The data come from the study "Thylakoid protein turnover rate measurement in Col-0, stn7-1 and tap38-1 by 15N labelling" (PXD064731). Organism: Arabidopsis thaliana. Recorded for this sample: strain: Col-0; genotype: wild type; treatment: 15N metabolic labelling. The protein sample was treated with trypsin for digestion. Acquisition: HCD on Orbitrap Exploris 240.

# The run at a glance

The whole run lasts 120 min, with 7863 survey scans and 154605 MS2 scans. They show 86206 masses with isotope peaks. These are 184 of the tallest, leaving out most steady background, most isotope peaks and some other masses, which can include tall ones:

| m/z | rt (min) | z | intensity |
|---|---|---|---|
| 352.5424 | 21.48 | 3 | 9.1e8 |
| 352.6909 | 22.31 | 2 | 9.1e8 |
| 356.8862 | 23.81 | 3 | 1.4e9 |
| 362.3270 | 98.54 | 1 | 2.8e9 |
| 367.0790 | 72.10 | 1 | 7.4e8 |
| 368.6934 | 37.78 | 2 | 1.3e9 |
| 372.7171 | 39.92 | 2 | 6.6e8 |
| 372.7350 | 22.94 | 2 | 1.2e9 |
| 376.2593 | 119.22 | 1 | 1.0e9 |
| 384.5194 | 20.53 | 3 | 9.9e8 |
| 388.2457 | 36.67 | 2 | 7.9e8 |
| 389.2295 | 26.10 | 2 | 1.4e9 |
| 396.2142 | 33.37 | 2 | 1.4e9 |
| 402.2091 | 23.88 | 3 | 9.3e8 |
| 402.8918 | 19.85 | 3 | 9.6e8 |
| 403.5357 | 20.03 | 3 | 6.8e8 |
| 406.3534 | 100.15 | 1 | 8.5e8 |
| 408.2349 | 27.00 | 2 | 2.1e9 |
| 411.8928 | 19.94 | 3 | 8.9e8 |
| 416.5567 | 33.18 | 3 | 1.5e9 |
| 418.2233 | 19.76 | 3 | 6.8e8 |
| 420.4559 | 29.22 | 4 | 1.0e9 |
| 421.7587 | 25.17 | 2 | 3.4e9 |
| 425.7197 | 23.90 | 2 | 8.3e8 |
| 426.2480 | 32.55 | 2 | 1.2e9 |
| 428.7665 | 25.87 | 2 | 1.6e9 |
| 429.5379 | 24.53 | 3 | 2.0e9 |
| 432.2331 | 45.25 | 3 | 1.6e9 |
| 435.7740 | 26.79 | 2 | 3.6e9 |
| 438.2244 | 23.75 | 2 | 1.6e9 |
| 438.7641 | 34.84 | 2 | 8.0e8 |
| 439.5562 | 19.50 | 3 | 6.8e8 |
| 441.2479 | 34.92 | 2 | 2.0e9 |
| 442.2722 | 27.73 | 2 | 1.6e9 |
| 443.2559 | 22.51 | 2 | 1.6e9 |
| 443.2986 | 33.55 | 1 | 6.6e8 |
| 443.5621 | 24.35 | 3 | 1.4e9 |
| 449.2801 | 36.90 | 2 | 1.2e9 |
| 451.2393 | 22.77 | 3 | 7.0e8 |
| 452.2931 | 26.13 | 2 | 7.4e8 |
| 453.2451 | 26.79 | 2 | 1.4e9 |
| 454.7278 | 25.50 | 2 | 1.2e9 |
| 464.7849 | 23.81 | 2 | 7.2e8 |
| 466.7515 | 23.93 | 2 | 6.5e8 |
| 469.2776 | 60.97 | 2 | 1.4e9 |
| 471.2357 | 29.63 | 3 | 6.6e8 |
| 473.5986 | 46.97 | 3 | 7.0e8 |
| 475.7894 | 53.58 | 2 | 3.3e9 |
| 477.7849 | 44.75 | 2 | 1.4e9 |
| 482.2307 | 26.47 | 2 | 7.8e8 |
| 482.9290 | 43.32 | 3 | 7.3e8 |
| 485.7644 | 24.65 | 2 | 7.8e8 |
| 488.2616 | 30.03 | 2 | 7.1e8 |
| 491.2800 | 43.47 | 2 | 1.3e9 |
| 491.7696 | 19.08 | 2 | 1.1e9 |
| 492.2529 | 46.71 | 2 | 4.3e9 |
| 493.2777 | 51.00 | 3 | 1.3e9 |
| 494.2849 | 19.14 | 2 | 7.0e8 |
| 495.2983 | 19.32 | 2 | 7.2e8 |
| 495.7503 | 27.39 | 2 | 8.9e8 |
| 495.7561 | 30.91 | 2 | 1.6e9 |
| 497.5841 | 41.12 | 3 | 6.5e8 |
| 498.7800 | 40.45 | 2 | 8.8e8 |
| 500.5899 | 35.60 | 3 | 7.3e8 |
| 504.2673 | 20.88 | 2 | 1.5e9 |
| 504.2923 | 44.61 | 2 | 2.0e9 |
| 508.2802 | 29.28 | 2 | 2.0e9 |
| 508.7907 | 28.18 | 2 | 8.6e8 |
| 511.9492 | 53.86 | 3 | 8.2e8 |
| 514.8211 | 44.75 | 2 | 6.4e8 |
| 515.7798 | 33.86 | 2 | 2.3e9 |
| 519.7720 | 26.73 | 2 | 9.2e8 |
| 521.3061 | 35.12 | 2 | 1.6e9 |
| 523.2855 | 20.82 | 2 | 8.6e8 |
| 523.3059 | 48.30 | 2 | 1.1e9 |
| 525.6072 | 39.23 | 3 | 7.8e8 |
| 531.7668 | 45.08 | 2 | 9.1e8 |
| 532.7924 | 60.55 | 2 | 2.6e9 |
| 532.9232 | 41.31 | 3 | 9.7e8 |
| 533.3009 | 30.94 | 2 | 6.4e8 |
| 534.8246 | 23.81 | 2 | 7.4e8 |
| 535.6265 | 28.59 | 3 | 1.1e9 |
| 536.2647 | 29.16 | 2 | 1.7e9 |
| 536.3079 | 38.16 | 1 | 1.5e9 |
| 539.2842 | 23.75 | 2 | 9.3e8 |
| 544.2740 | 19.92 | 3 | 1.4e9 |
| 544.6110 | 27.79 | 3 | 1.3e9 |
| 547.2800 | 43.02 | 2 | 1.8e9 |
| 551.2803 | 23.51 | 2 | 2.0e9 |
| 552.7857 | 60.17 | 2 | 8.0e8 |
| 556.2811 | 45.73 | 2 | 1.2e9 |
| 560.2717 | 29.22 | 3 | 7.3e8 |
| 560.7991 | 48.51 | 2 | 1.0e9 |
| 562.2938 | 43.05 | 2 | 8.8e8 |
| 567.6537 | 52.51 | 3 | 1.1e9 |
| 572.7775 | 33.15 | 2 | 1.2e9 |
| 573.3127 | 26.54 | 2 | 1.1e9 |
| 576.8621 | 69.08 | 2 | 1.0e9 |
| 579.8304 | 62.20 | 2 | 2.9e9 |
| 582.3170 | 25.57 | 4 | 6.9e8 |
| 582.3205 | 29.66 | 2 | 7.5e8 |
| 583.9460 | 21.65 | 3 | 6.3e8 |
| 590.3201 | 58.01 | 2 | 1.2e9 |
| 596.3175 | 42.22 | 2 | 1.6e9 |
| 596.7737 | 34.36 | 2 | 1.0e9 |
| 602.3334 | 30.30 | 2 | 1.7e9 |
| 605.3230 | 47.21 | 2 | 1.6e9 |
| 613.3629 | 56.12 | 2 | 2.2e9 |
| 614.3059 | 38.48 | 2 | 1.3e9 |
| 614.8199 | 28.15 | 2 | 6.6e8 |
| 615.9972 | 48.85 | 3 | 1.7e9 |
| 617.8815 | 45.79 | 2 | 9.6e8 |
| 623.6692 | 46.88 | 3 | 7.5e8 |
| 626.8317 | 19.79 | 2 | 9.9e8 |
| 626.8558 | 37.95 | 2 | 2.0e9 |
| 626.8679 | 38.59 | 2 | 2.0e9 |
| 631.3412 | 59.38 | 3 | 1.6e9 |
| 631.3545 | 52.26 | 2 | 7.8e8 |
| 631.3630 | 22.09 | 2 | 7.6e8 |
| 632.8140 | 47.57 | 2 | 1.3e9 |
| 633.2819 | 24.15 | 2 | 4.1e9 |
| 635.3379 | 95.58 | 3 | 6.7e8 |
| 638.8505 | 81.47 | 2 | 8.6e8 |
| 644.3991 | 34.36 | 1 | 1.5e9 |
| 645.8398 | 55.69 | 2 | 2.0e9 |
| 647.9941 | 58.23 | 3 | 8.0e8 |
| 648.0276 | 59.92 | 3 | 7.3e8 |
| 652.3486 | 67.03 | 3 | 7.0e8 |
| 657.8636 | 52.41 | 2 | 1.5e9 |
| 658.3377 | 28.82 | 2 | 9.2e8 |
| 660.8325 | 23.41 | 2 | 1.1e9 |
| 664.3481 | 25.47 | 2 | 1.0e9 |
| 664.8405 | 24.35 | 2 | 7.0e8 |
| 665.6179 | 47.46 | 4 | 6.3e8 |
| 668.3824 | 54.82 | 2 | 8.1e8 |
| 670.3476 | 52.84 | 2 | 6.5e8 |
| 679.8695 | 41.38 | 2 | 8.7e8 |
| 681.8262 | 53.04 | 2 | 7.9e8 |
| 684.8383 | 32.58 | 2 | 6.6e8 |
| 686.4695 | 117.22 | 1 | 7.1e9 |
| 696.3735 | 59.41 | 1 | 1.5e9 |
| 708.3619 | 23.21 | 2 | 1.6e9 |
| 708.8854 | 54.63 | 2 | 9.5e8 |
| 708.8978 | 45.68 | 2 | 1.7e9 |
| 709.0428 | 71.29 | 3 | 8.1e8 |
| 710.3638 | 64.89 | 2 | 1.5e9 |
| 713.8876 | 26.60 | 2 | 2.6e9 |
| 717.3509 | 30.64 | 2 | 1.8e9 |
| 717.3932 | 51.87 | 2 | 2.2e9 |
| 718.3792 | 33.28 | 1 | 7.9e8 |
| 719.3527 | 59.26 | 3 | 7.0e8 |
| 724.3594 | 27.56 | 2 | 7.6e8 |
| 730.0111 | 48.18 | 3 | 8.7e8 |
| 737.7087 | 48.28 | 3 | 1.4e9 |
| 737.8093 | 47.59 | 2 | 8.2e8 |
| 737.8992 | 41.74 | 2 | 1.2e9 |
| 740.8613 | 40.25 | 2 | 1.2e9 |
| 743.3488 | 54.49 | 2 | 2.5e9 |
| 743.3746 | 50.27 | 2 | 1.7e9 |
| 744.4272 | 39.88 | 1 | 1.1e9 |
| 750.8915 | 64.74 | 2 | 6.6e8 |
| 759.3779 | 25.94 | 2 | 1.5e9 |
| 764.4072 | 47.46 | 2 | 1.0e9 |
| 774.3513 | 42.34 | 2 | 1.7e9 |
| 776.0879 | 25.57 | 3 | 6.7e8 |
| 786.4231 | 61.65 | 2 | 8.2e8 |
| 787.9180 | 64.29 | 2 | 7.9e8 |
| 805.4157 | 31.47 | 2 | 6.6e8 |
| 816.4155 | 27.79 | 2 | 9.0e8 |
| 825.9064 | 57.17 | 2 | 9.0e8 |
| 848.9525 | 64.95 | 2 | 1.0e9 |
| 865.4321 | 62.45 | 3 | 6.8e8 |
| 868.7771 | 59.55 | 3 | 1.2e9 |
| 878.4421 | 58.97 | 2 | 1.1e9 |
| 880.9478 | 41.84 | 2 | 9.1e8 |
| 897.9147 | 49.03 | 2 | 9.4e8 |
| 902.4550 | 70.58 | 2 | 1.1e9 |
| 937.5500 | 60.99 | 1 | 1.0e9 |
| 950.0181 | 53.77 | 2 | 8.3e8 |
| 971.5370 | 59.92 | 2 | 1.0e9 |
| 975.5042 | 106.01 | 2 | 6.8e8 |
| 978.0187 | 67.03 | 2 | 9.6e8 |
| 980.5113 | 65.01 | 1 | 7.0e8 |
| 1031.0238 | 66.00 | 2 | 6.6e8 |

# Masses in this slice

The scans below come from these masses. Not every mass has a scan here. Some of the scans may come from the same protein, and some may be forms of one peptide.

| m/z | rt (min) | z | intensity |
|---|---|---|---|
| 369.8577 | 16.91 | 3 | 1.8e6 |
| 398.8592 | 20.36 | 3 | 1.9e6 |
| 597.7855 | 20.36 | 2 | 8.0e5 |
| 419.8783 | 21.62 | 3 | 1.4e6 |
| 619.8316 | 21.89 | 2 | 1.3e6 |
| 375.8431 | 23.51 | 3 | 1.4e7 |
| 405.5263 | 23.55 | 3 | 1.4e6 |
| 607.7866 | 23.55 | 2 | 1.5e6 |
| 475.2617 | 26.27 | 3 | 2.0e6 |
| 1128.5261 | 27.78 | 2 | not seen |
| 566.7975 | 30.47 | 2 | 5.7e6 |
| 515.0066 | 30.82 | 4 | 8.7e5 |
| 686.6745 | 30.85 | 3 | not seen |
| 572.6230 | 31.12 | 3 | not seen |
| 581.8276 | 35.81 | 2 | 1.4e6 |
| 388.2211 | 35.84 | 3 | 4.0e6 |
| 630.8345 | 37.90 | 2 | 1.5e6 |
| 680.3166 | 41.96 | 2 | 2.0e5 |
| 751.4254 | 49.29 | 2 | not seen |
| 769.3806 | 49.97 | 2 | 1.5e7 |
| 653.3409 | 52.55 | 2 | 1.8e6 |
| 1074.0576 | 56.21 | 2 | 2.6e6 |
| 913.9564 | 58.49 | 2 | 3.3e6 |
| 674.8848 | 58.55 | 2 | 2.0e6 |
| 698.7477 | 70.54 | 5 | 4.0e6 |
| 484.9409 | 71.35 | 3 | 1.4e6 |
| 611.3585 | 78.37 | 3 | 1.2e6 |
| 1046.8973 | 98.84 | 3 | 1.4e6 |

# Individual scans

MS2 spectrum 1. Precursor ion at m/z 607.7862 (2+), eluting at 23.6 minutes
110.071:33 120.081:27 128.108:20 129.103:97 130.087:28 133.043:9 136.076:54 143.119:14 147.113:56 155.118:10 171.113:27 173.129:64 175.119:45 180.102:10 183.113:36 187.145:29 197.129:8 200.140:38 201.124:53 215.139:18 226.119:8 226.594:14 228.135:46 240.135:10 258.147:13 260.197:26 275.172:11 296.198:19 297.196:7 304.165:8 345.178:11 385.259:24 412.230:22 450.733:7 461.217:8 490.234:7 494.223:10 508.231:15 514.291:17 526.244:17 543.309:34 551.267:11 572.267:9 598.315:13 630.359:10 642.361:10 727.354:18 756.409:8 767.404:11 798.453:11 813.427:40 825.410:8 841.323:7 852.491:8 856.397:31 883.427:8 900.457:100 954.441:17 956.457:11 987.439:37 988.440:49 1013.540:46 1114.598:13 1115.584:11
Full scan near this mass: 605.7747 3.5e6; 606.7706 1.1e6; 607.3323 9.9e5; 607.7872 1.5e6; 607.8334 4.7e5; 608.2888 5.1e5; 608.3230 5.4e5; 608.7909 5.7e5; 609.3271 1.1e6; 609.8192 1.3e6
Fragment ions:
  147.113 y1
  275.172 y2
  412.230 y3
  598.315 y4
  727.354 y5
  856.397 y6
  987.439 y7
  494.223 y7++
  228.135 b3
  129.103 y1-H2O
  130.087 y1-NH3
  258.147 y2-NH3
  200.140 a3
  110.071 immonium H
Peptide call: GGIMEEWHQK
ID confidence: 99%
Close rivals: -
Source protein: Alpha-glucan water dikinase 1, chloroplastic (GWD1, Q9SAC6)

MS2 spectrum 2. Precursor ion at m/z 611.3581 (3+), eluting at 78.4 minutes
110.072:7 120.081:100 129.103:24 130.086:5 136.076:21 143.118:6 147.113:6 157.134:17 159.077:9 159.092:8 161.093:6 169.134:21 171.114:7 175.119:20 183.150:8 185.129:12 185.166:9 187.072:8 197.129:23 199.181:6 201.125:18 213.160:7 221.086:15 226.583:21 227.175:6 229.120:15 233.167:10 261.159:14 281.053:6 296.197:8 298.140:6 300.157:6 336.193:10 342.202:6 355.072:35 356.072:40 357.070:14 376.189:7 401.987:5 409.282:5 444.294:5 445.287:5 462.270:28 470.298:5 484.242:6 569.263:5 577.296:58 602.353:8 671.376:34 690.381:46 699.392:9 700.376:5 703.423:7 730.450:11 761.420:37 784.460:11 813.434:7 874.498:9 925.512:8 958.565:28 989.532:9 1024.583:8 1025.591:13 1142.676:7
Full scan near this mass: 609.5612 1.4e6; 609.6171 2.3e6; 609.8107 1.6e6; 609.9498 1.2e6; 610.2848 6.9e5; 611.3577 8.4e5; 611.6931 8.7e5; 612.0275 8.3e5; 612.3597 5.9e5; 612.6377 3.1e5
Fragment ions:
  175.119 y1
  462.270 y4
  577.296 y5
  690.381 y6
  761.420 y7
  874.498 y8
  989.532 y9
  470.298 b4
  730.450 b6
  958.565 b8
  1142.676 b10
  300.157 internal-DLA
  342.202 internal-DLL
  376.189 internal-FLD
  120.081 immonium F
Peptide call: LKDLLFLDLALDSTVR
ID confidence: 99%
Close rivals: -
Source protein: Alpha-glucan water dikinase 1, chloroplastic (GWD1, Q9SAC6)

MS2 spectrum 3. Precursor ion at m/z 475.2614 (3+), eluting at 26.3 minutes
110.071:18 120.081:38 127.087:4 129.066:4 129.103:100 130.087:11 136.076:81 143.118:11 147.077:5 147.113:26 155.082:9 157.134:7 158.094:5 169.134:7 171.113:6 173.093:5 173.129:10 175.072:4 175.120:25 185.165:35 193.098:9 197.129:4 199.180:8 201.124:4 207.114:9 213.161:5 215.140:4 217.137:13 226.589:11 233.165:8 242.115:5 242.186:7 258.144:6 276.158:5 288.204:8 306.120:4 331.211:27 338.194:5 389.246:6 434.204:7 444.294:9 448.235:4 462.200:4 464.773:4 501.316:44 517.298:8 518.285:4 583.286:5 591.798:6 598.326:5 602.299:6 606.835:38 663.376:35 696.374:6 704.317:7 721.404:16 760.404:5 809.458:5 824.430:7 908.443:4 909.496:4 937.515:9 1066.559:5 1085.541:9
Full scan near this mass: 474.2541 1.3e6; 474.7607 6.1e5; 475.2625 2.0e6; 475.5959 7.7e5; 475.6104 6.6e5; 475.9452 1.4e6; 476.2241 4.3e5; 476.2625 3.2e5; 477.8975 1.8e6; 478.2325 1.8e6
Fragment ions:
  175.120 y1
  331.211 y3
  444.294 y4
  501.316 y5
  721.404 y7
  1085.541 y11
  591.798 y12++
  242.186 b2
  760.404 b8
  158.094 y1-NH3
  583.286 y12-NH3++
  242.115 internal-PGS
  462.200 internal-PGSGY
  136.076 immonium Y
Peptide call: LKPGSGYGYGLGVR
ID confidence: 99%
Close rivals: -
Source protein: Outer envelope protein 80, chloroplastic (OEP80, Q9C5J8)

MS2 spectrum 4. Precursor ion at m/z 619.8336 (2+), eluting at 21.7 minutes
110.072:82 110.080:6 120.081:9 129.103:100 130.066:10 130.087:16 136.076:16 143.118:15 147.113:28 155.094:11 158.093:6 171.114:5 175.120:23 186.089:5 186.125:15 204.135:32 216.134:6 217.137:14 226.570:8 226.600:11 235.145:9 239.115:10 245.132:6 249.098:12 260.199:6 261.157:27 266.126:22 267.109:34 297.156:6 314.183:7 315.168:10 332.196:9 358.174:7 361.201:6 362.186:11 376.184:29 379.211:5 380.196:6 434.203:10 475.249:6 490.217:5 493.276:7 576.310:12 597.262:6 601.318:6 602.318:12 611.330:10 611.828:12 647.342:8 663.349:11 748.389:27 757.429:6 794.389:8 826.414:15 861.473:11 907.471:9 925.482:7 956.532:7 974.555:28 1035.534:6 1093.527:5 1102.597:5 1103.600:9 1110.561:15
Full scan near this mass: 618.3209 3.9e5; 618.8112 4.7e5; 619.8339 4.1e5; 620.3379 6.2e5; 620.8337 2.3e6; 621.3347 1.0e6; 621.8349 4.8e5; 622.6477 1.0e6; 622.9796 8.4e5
Fragment ions:
  147.113 y1
  204.135 y2
  332.196 y3
  826.414 y7
  925.482 y8
  1110.561 y10
  186.125 b2
  314.183 b3
  576.310 b5
  663.349 b6
  794.389 b7
  907.471 b8
  1035.534 b9
  129.103 y1-H2O
  130.087 y1-NH3
  315.168 y3-NH3
  1093.527 y10-NH3
  297.156 b3-NH3
  136.076 immonium Y
Peptide call: KGQVYSMLQGK
ID confidence: 99%
Close rivals: -
Source protein: Outer envelope protein 80, chloroplastic (OEP80, Q9C5J8)

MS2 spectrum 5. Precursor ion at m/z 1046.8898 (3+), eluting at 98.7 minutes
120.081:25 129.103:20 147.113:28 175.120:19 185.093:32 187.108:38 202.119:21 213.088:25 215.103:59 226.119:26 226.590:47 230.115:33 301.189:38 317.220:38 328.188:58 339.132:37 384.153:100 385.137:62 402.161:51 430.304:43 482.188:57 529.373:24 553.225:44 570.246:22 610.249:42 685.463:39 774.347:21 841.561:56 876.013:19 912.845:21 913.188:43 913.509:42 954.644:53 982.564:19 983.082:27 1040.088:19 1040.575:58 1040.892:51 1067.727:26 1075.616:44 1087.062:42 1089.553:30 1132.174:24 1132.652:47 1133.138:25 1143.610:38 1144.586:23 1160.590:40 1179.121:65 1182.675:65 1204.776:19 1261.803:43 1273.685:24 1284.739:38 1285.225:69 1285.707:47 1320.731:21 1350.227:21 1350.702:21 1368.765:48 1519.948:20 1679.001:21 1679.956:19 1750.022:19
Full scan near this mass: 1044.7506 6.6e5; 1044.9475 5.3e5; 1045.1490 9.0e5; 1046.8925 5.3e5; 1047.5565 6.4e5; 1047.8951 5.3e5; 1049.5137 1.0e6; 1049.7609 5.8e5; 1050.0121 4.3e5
Fragment ions:
  175.120 y1
  1089.553 y10
  1160.590 y11
  1273.685 y12
  1087.062 y20++
  1143.610 y21++
  1179.121 y22++
  215.103 b2
  328.188 b3
  1368.765 y13-H2O
  187.108 a2
  1040.892 precursor-H2O+++
Peptide call: DVILNNLALSDVELQDLIAGADKVVSEER
ID confidence: 90%
Close rivals: -
Source protein: Thylakoid lumenal 19 kDa protein, chloroplastic (At3g63540, P82658)

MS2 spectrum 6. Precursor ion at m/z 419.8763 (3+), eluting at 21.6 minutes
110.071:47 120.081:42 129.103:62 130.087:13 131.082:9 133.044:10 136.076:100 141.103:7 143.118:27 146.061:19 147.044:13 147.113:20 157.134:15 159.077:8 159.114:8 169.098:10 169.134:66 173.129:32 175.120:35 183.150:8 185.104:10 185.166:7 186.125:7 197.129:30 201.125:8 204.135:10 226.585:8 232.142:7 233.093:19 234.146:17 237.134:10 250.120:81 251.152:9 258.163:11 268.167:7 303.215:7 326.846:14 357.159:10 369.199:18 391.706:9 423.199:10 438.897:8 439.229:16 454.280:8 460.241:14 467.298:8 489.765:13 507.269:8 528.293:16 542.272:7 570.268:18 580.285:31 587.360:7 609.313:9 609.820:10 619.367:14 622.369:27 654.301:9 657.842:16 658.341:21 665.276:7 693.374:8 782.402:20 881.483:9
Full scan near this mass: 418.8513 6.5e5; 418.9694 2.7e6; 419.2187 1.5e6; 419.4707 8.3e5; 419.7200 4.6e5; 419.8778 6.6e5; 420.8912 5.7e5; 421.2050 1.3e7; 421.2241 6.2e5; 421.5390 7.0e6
Fragment ions:
  147.113 y1
  234.146 y2
  460.241 y4
  237.134 b2
  423.199 b4
  570.268 b5
  129.103 y1-H2O
  130.087 y1-NH3
  542.272 a5
  110.071 immonium H
  120.081 immonium F
Peptide call: HVADFVEPESK
ID confidence: 99%
Close rivals: -
Source protein: Alpha-glucan water dikinase 1, chloroplastic (GWD1, Q9SAC6)

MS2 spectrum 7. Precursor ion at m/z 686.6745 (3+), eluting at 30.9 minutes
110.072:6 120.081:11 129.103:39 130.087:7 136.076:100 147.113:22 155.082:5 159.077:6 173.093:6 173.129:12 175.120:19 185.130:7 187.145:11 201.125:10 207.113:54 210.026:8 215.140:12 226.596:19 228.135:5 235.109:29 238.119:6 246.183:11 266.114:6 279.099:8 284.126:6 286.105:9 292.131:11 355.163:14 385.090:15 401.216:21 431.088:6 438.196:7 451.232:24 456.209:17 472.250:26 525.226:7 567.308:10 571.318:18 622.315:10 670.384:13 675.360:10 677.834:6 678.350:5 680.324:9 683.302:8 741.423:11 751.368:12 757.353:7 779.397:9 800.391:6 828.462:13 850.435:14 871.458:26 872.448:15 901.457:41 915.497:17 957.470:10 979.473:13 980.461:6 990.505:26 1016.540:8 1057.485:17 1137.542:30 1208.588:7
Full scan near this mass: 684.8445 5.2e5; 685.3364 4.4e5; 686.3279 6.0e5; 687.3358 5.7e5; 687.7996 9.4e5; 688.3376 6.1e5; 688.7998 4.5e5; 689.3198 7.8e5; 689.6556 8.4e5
Fragment ions:
  175.120 y1
  675.360 y5
  901.457 y7
  451.232 y7++
  680.324 b6
  779.397 b7
  1057.485 b9
  266.114 internal-PEG-H2O
  284.126 internal-PEG
  136.076 immonium Y
Peptide call: KTSAEYVYDVPEGWKER at M+1
ID confidence: 90%
Close rivals: -
Source protein: Thylakoid lumenal 19 kDa protein, chloroplastic (At3g63540, P82658)

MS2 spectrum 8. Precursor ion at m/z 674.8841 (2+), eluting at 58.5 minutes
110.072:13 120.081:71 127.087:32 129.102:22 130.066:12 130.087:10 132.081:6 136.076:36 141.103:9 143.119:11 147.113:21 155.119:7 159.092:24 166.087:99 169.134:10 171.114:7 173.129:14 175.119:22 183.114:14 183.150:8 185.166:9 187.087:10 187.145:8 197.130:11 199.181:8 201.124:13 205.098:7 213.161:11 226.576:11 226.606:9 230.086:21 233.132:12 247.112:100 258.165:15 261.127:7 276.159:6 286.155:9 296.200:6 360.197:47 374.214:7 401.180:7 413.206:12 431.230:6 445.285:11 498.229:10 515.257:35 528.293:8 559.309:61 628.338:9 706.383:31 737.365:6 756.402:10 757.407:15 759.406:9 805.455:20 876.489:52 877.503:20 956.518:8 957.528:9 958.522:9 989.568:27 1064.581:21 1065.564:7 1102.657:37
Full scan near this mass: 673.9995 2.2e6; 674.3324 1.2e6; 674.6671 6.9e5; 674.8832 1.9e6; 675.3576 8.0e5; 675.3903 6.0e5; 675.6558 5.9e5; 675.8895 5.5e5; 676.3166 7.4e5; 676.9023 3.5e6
Fragment ions:
  147.113 y1
  276.159 y2
  559.309 y5
  706.383 y6
  805.455 y7
  876.489 y8
  989.568 y9
  1102.657 y10
  247.112 b2
  360.197 b3
  129.102 y1-H2O
  130.087 y1-NH3
  183.114 b2-CH4SO
  296.200 b3-CH4SO
  956.518 b9-H2O
  143.119 internal-AV-CO
  171.114 internal-AV
  233.132 internal-M(ox)L-CO
  261.127 internal-M(ox)L
  374.214 internal-M(ox)LI
  413.206 internal-PSVE
  431.230 internal-VFPS
  120.081 immonium F
  957.528 b9-H2O isotope
Peptide call: VM(ox)LIAVFPSVEK
ID confidence: 99%
Close rivals: -
Source protein: Photosystem I assembly factor PSA3, chloroplastic (PSA3, Q9M3C6)

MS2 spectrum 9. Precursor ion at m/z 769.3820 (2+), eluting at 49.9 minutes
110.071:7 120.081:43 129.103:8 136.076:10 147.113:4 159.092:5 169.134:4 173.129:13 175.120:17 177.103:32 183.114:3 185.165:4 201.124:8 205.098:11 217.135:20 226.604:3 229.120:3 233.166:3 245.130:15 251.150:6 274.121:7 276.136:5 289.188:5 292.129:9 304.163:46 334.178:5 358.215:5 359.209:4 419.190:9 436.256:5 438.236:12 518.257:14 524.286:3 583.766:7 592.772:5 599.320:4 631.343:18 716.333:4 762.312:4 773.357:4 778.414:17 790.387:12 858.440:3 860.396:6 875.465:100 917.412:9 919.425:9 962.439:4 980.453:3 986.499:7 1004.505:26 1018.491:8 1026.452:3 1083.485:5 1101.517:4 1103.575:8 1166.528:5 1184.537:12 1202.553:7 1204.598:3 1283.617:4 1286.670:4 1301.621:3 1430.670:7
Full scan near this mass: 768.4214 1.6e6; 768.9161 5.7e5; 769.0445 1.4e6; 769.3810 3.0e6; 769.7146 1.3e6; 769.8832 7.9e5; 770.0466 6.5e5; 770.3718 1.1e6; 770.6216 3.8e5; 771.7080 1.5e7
Fragment ions:
  175.120 y1
  790.387 y6
  919.425 y7
  1018.491 y8
  245.130 b2
  773.357 y6-NH3
  217.135 a2
  120.081 immonium F
Peptide call: LMFQVEPNQEFR
ID confidence: 90%
Close rivals: -
Source protein: Outer envelope protein 80, chloroplastic (OEP80, Q9C5J8)

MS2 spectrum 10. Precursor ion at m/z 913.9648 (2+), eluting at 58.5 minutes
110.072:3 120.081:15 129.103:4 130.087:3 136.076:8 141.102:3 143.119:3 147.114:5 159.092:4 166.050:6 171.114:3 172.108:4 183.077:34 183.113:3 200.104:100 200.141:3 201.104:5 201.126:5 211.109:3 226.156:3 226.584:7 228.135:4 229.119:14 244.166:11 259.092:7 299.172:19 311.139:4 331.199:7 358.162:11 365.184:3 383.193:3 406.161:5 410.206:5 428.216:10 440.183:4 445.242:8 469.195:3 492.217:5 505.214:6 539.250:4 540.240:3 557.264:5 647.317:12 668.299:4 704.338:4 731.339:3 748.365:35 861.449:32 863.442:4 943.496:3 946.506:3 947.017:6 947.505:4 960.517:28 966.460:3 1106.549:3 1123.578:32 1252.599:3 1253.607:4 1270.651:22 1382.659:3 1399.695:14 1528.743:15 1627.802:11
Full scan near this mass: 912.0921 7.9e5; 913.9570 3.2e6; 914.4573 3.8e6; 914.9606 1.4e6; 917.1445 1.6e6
Fragment ions:
  147.114 y1
  244.166 y2
  1399.695 y12
  1528.743 y13
  201.126 b2
  129.103 y1-H2O
  130.087 y1-NH3
  226.156 y2-H2O
  183.113 b2-H2O
  120.081 immonium F
Peptide call: SLPEFFDSRSSSKNPK at M+1
ID confidence: 75%
Close rivals: -

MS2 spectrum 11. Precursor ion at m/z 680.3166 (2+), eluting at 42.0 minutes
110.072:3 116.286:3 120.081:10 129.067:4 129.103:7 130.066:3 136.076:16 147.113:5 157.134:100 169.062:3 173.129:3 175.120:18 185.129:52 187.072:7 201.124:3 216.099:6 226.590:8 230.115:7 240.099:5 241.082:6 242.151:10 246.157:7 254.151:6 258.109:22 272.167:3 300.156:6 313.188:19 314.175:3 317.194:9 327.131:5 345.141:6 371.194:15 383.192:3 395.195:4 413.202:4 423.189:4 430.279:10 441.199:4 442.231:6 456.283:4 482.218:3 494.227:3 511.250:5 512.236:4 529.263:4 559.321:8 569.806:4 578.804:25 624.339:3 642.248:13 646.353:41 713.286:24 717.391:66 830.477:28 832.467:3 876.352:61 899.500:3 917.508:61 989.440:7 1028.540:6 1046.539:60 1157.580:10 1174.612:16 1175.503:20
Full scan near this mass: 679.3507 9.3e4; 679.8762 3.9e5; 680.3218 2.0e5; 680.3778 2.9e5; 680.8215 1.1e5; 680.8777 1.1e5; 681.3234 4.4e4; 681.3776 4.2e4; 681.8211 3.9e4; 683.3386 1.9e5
Fragment ions:
  175.120 y1
  482.218 y3
  642.248 y4
  713.286 y5
  876.352 y6
  989.440 y7
  1175.503 y9
  185.129 b2
  314.175 b3
  371.194 b4
  157.134 a2
  300.156 internal-LEG
  120.081 immonium F
  136.076 immonium Y
Peptide call: ALEGIYAC(cam)C(cam)FR
ID confidence: 99%
Close rivals: -
Source protein: Photosystem I assembly factor PSA3, chloroplastic (PSA3, Q9M3C6)
Apparently also in the isolation window: ALQESLASELAAR (2+, m/z 679.86): y2 246.157, b3 313.188, y3 317.194, y4 430.279, b4 442.231, b5 529.263, y5 559.321, y6 646.353, y7 717.391, y8 830.477, y9 917.508, y11 1174.612

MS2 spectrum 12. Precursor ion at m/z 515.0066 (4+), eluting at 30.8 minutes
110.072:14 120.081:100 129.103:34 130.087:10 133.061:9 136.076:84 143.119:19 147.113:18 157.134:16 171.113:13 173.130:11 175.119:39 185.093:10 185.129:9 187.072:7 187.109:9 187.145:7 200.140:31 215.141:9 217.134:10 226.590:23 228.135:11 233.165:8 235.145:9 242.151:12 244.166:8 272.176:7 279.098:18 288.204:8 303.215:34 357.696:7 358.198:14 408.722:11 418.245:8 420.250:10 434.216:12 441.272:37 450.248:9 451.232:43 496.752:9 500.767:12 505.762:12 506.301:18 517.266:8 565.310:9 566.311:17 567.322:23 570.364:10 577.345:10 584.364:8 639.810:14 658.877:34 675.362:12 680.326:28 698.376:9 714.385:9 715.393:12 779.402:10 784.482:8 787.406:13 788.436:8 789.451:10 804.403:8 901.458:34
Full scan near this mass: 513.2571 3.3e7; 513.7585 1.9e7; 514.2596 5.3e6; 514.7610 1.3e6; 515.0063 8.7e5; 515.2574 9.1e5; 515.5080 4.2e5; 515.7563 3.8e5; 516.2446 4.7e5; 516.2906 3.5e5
Fragment ions:
  175.119 y1
  675.362 y5
  804.403 y6
  901.458 y7
  451.232 y7++
  500.767 y8++
  639.810 y10++
  517.266 b5
  680.326 b6
  779.402 b7
  136.076 immonium Y
Peptide call: KTSAEYVYDVPEGWKER
ID confidence: 98%
Close rivals: -
Source protein: Thylakoid lumenal 19 kDa protein, chloroplastic (At3g63540, P82658)

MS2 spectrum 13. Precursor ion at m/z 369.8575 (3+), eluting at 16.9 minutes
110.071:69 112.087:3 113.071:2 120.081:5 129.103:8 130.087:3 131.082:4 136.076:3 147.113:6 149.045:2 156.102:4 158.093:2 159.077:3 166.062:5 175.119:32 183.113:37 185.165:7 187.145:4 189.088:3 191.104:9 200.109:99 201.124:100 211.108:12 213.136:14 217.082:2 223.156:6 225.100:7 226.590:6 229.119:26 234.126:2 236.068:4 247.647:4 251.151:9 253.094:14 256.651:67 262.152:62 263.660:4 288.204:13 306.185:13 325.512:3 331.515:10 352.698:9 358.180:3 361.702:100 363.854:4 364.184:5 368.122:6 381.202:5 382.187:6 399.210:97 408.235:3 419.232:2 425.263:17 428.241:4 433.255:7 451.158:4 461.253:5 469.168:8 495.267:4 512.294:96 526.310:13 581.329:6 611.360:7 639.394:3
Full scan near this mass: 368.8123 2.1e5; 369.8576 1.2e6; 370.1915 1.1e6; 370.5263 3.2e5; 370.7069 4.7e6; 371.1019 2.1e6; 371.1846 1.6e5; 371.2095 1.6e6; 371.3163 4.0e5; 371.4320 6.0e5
Fragment ions:
  175.119 y1
  288.204 y2
  425.263 y3
  213.136 y3++
  526.310 y4
  263.660 y4++
  639.394 y5
  428.241 y7++
  331.515 y8+++
  253.094 b2
  368.122 b3
  469.168 b4
  158.093 y1-NH3
  408.235 y3-NH3
  419.232 y7-H2O++
  451.158 b4-H2O
  225.100 a2
  363.854 precursor-H2O+++
  364.184 precursor-NH3+++
  110.071 immonium H
  112.087 immonium R-NH3
Peptide call: DHDTLTHLR
ID confidence: 99%
Close rivals: -
Source protein: Thylakoid lumenal 19 kDa protein, chloroplastic (At3g63540, P82658)

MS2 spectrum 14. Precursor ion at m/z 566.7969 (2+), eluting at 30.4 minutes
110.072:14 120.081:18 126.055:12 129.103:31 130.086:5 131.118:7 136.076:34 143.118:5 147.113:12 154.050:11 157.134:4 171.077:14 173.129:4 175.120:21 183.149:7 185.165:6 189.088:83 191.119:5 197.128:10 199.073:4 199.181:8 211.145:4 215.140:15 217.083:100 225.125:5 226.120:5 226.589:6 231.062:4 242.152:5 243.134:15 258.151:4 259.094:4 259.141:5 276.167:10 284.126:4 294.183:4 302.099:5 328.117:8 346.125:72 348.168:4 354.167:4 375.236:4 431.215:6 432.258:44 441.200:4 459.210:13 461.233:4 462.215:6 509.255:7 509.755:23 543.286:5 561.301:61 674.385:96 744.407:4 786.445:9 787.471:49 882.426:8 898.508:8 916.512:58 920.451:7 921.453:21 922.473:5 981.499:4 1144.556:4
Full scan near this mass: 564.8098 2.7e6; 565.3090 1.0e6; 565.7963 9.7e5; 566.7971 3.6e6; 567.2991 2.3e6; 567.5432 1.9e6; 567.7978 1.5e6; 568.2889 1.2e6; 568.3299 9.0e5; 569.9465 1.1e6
Fragment ions:
  175.120 y1
  276.167 y2
  375.236 y3
  432.258 y4
  561.301 y5
  674.385 y6
  787.471 y7
  916.512 y8
  217.083 b2
  346.125 b3
  459.210 b4
  259.141 y2-NH3
  543.286 y5-H2O
  898.508 y8-H2O
  199.073 b2-H2O
  328.117 b3-H2O
  441.200 b4-H2O
  189.088 a2
  431.215 a4
  215.140 internal-EI-CO
  225.125 internal-EI-H2O
  243.134 internal-EI
  259.094 internal-EE
Peptide call: SEEILEGVTR
ID confidence: 99%
Close rivals: -
Source protein: Photosystem I assembly factor PSA3, chloroplastic (PSA3, Q9M3C6)

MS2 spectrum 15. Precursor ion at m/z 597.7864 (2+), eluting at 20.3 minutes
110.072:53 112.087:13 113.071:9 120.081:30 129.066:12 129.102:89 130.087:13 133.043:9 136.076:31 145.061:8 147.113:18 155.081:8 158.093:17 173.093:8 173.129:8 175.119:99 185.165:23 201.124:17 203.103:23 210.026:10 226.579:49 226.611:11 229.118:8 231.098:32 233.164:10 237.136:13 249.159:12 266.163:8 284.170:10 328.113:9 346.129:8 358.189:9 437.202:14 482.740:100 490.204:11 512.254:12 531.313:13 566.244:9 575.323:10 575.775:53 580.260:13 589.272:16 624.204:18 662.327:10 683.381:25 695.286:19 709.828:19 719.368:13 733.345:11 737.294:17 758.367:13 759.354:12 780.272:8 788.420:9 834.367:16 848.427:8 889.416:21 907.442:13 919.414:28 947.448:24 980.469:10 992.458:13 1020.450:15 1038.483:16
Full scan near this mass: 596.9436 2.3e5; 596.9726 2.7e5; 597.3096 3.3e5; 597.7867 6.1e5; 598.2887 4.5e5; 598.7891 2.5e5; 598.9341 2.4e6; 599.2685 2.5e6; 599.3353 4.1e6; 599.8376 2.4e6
Fragment ions:
  175.119 y1
  437.202 y3
  566.244 y4
  695.286 y5
  482.740 y7++
  231.098 b2
  758.367 b6
  889.416 b7
  1020.450 b8
  158.093 y1-NH3
  834.367 y6-NH3
  947.448 y7-NH3
  203.103 a2
  992.458 a8
  589.272 precursor-NH3++
  112.087 immonium R-NH3
Peptide call: TELREEMMR
ID confidence: 99%
Close rivals: -
Source protein: Alpha-glucan water dikinase 1, chloroplastic (GWD1, Q9SAC6)

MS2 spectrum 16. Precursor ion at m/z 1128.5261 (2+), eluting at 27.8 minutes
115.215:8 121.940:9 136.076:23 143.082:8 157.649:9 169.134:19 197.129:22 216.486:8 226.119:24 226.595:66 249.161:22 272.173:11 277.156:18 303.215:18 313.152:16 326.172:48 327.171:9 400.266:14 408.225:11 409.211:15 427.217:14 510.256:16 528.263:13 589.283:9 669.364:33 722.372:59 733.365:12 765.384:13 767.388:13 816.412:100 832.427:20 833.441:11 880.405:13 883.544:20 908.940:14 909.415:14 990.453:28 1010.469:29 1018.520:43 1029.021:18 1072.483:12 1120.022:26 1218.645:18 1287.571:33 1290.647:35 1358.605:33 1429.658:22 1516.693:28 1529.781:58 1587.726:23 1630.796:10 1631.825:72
Fragment ions:
  303.215 y2
  733.365 y7
  1010.469 y10
  1287.571 y12
  1358.605 y13
  1429.658 y14
  1516.693 y15
  1587.726 y16
  880.405 y18++
  990.453 y20++
  277.156 b2
  249.161 a2
  1120.022 precursor-NH3++
  136.076 immonium Y
Peptide call: IYYGTAASAANYGGYGGNSDRK
ID confidence: 90%
Close rivals: -
Source protein: Thylakoid lumenal 19 kDa protein, chloroplastic (At3g63540, P82658)

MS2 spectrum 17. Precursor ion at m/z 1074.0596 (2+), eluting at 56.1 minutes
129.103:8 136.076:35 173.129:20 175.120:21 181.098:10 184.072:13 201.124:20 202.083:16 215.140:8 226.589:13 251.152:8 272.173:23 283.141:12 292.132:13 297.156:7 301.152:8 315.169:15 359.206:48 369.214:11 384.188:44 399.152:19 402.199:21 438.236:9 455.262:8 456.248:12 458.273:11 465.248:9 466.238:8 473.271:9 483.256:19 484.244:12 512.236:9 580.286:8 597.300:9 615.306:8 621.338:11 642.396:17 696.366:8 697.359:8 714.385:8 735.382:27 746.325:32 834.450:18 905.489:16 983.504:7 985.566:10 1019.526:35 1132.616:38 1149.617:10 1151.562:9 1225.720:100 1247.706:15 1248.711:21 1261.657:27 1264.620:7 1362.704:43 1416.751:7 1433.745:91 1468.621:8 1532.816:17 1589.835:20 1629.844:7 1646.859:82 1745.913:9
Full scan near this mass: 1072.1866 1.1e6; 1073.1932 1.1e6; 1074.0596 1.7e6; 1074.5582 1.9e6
Fragment ions: no ion series assigned
Peptide call: unidentified

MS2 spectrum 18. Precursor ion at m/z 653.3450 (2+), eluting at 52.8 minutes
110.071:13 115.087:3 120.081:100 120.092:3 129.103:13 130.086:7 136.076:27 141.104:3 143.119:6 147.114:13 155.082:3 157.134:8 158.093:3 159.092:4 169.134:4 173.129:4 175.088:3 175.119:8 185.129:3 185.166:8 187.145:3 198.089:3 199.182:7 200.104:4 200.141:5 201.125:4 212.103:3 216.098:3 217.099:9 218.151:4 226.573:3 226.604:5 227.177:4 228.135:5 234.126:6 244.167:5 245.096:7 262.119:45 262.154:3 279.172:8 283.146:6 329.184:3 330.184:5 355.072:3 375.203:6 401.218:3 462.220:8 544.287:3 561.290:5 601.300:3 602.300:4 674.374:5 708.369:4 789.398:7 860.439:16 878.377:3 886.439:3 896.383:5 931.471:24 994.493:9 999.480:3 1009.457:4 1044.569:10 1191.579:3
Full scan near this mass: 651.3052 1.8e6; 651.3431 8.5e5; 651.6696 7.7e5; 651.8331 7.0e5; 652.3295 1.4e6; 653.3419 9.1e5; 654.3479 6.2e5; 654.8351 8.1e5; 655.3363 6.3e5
Fragment ions:
  147.114 y1
  218.151 y2
  462.220 y4
  561.290 y5
  674.374 y6
  789.398 y7
  860.439 y8
  931.471 y9
  1044.569 y10
  262.119 b2
  375.203 b3
  129.103 y1-H2O
  130.086 y1-NH3
  200.141 y2-H2O
  201.125 y2-NH3
  329.184 y3-H2O
  245.096 b2-NH3
  234.126 a2
  157.134 internal-IA-CO
  185.129 internal-IA
  228.135 internal-NI
  120.081 immonium F
Peptide call: FNIAADLVDEAK
ID confidence: 99%
Close rivals: -
Source protein: Alpha-glucan water dikinase 1, chloroplastic (GWD1, Q9SAC6)

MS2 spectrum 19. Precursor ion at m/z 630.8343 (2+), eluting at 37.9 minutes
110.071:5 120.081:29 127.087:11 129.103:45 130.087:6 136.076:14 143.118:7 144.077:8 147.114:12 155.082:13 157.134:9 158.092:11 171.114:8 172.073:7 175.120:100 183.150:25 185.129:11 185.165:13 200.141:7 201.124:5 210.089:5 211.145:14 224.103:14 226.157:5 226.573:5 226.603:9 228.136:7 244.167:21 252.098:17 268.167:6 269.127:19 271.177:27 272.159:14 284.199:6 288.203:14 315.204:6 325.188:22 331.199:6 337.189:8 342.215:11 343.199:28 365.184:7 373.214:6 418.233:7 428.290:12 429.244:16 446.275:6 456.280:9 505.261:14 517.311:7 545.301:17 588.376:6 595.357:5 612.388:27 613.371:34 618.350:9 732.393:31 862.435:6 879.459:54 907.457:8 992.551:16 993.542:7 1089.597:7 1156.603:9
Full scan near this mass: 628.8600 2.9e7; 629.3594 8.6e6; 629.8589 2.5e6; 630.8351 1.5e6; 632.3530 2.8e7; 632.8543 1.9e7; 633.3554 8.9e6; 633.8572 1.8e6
Fragment ions:
  147.114 y1
  244.167 y2
  331.199 y3
  418.233 y4
  505.261 y5
  618.350 y6
  732.393 y7
  879.459 y8
  992.551 y9
  1089.597 y10
  545.301 y10++
  172.073 b2
  269.127 b3
  129.103 y1-H2O
  130.087 y1-NH3
  226.157 y2-H2O
  862.435 y8-NH3
  252.098 b3-NH3
  365.184 b4-NH3
  144.077 a2
  268.167 internal-GPL
  120.081 immonium F
Peptide call: NGPLFNLSSSPK
ID confidence: 99%
Close rivals: -
Source protein: Rho-N domain-containing protein 1, chloroplastic (RHON1, Q94K75)

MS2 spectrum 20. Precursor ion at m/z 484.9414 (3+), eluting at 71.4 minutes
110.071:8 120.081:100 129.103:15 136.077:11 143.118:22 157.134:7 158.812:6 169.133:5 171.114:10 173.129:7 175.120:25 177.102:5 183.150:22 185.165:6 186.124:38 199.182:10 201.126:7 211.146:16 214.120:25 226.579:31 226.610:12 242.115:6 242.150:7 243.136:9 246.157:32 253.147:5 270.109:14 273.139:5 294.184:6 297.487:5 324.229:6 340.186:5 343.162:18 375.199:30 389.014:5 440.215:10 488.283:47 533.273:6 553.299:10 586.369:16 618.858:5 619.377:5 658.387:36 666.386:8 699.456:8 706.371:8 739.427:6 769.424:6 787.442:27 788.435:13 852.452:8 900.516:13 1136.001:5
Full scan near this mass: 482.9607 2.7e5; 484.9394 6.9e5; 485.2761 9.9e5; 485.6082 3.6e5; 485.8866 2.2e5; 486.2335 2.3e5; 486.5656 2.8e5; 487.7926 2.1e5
Fragment ions:
  175.120 y1
  246.157 y2
  375.199 y3
  488.283 y4
  658.387 y6
  787.442 y7
  900.516 y8
  214.120 b2
  343.162 b3
  440.215 b4
  553.299 b5
  666.386 b6
  852.452 b8
  769.424 y7-H2O
  186.124 a2
  143.118 internal-GL-CO
  171.114 internal-GL
  183.150 internal-PL-CO
  211.146 internal-PL
  243.136 internal-LE
  324.229 internal-PLL
  340.186 internal-EPL
Peptide call: NVEPLLEGLLEAR
ID confidence: 99%
Close rivals: -
Source protein: Alpha-glucan water dikinase 1, chloroplastic (GWD1, Q9SAC6)

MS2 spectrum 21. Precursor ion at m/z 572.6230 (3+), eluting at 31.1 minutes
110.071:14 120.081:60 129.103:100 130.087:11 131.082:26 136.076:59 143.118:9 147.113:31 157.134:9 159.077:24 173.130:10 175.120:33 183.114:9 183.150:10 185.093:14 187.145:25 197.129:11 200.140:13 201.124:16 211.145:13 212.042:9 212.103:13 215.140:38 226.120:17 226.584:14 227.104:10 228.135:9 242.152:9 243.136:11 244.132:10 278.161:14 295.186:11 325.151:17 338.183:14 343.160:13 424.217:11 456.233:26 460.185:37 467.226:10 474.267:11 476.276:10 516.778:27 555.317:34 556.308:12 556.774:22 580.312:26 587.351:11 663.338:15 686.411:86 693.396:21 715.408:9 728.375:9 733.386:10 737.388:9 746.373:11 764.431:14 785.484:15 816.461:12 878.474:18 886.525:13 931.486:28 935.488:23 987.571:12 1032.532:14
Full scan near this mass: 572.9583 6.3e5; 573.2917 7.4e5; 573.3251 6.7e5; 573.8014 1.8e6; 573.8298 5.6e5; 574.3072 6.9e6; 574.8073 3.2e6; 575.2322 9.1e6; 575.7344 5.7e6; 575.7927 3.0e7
Fragment ions:
  147.113 y1
  663.338 y12++
  244.132 b2
  129.103 y1-H2O
  130.087 y1-NH3
  226.120 b2-H2O
  227.104 b2-NH3
  120.081 immonium F
Peptide call: DKFSAATEEVKESFK
ID confidence: 60%
Close rivals: -
Source protein: Mitochondrial import inner membrane translocase subunit TIM44-2 (TIM44-2, Q5XF06), if the peptide is right

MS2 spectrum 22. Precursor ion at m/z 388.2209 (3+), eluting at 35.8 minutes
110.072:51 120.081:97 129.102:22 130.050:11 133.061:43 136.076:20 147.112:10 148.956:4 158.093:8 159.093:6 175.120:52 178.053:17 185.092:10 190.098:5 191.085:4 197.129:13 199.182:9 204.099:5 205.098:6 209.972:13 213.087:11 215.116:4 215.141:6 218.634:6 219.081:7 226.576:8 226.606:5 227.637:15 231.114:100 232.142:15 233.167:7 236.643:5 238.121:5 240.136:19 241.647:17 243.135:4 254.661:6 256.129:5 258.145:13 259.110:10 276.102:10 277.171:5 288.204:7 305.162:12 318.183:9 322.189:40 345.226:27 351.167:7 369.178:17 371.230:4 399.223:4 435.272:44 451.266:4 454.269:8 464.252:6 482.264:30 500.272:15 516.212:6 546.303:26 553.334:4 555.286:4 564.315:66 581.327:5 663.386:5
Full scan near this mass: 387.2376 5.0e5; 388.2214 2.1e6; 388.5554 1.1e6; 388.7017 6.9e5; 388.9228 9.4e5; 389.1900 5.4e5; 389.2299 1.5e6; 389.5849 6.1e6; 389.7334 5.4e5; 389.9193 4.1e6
Fragment ions:
  175.120 y1
  322.189 y2
  435.272 y3
  564.315 y4
  663.386 y5
  258.145 b2
  500.272 b4
  158.093 y1-NH3
  305.162 y2-NH3
  546.303 y4-H2O
  240.136 b2-H2O
  369.178 b3-H2O
  185.092 b3-H2O++
  482.264 b4-H2O
  581.327 b5-H2O
  215.141 internal-EI-CO
  243.135 internal-EI
  371.230 internal-KEI
  120.081 immonium F
Peptide call: EKEIVELFR
ID confidence: 99%
Close rivals: -
Source protein: Rho-N domain-containing protein 1, chloroplastic (RHON1, Q94K75)

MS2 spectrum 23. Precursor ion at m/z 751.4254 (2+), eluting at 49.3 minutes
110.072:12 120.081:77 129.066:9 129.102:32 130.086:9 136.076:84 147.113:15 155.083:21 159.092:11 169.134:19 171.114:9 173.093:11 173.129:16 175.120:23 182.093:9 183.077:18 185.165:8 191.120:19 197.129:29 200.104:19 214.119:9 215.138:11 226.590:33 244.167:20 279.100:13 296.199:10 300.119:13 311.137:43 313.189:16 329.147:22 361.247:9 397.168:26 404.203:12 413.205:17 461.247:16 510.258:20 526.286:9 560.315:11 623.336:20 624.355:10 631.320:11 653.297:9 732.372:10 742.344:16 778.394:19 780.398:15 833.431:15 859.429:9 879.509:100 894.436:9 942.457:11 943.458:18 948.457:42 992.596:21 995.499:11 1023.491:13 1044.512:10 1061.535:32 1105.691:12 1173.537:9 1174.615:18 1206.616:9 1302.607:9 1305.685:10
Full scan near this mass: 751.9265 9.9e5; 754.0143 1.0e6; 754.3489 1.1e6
Fragment ions:
  175.120 y1
  879.509 y8
  992.596 y9
  1105.691 y10
  397.168 b4
  510.258 b5
  623.336 b6
Peptide call: PPSDILPPNSLPVR
ID confidence: 65%
Close rivals: -
Source protein: Alpha-glucan water dikinase 1, chloroplastic (GWD1, Q9SAC6), if the peptide is right

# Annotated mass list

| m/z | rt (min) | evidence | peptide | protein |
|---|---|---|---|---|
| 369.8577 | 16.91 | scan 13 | DHDTLTHLR | At3g63540 |
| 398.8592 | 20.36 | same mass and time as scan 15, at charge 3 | TELREEMMR | GWD1 |
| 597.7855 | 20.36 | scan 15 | TELREEMMR | GWD1 |
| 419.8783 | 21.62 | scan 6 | HVADFVEPESK | GWD1 |
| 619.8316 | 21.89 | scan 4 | KGQVYSMLQGK | OEP80 |
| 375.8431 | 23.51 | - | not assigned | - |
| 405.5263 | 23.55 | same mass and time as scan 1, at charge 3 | GGIMEEWHQK | GWD1 |
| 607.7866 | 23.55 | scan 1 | GGIMEEWHQK | GWD1 |
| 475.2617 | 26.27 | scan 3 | LKPGSGYGYGLGVR | OEP80 |
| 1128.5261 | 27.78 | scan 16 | IYYGTAASAANYGGYGGNSDRK | At3g63540 |
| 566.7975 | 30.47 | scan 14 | SEEILEGVTR | PSA3 |
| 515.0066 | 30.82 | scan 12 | KTSAEYVYDVPEGWKER | At3g63540 |
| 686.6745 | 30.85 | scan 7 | KTSAEYVYDVPEGWKER at M+1 | At3g63540 |
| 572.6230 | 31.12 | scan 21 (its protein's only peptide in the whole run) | DKFSAATEEVKESFK (uncertain) | TIM44-2, if the peptide is right (rests on one peptide) |
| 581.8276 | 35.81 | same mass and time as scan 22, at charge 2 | EKEIVELFR | RHON1 |
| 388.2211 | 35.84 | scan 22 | EKEIVELFR | RHON1 |
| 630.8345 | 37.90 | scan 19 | NGPLFNLSSSPK | RHON1 |
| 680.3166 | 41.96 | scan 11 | ALEGIYAC(cam)C(cam)FR | PSA3 |
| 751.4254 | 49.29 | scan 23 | PPSDILPPNSLPVR (uncertain) | GWD1, if the peptide is right |
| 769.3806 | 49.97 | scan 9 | LMFQVEPNQEFR | OEP80 |
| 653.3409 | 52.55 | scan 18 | FNIAADLVDEAK | GWD1 |
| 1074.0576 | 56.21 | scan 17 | not assigned | - |
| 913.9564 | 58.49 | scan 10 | SLPEFFDSRSSSKNPK at M+1 (uncertain) | - |
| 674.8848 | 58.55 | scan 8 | VM(ox)LIAVFPSVEK | PSA3 |
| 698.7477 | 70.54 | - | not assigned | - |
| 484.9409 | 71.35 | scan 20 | NVEPLLEGLLEAR | GWD1 |
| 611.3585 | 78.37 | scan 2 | LKDLLFLDLALDSTVR | GWD1 |
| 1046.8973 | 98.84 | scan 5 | DVILNNLALSDVELQDLIAGADKVVSEER | At3g63540 |

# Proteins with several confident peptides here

- Scans 1, 2, 6, 15, 18 and 20: 6 peptides of Alpha-glucan water dikinase 1, chloroplastic (GWD1, Q9SAC6). These scans cover residues 246-254, 320-330, 516-527, 621-630, 762-774 and 788-803 of its 1399 residues. Scan 23 may belong here too.
- Scans 3, 4 and 9: 3 peptides of Outer envelope protein 80, chloroplastic (OEP80, Q9C5J8). These scans cover residues 233-244, 349-359 and 689-702 of its 732 residues.
- Scans 5, 7, 12, 13 and 16: 4 peptides of Thylakoid lumenal 19 kDa protein, chloroplastic (At3g63540, P82658). These scans cover residues 60-97, 138-166 and 212-220 of its 229 residues.
- Scans 8, 11 and 14: 3 peptides of Photosystem I assembly factor PSA3, chloroplastic (PSA3, Q9M3C6). These scans cover residues 139-148, 192-202 and 216-227 of its 277 residues.
- Scans 19 and 22: 2 peptides of Rho-N domain-containing protein 1, chloroplastic (RHON1, Q94K75). These scans cover residues 108-119 and 130-138 of its 401 residues.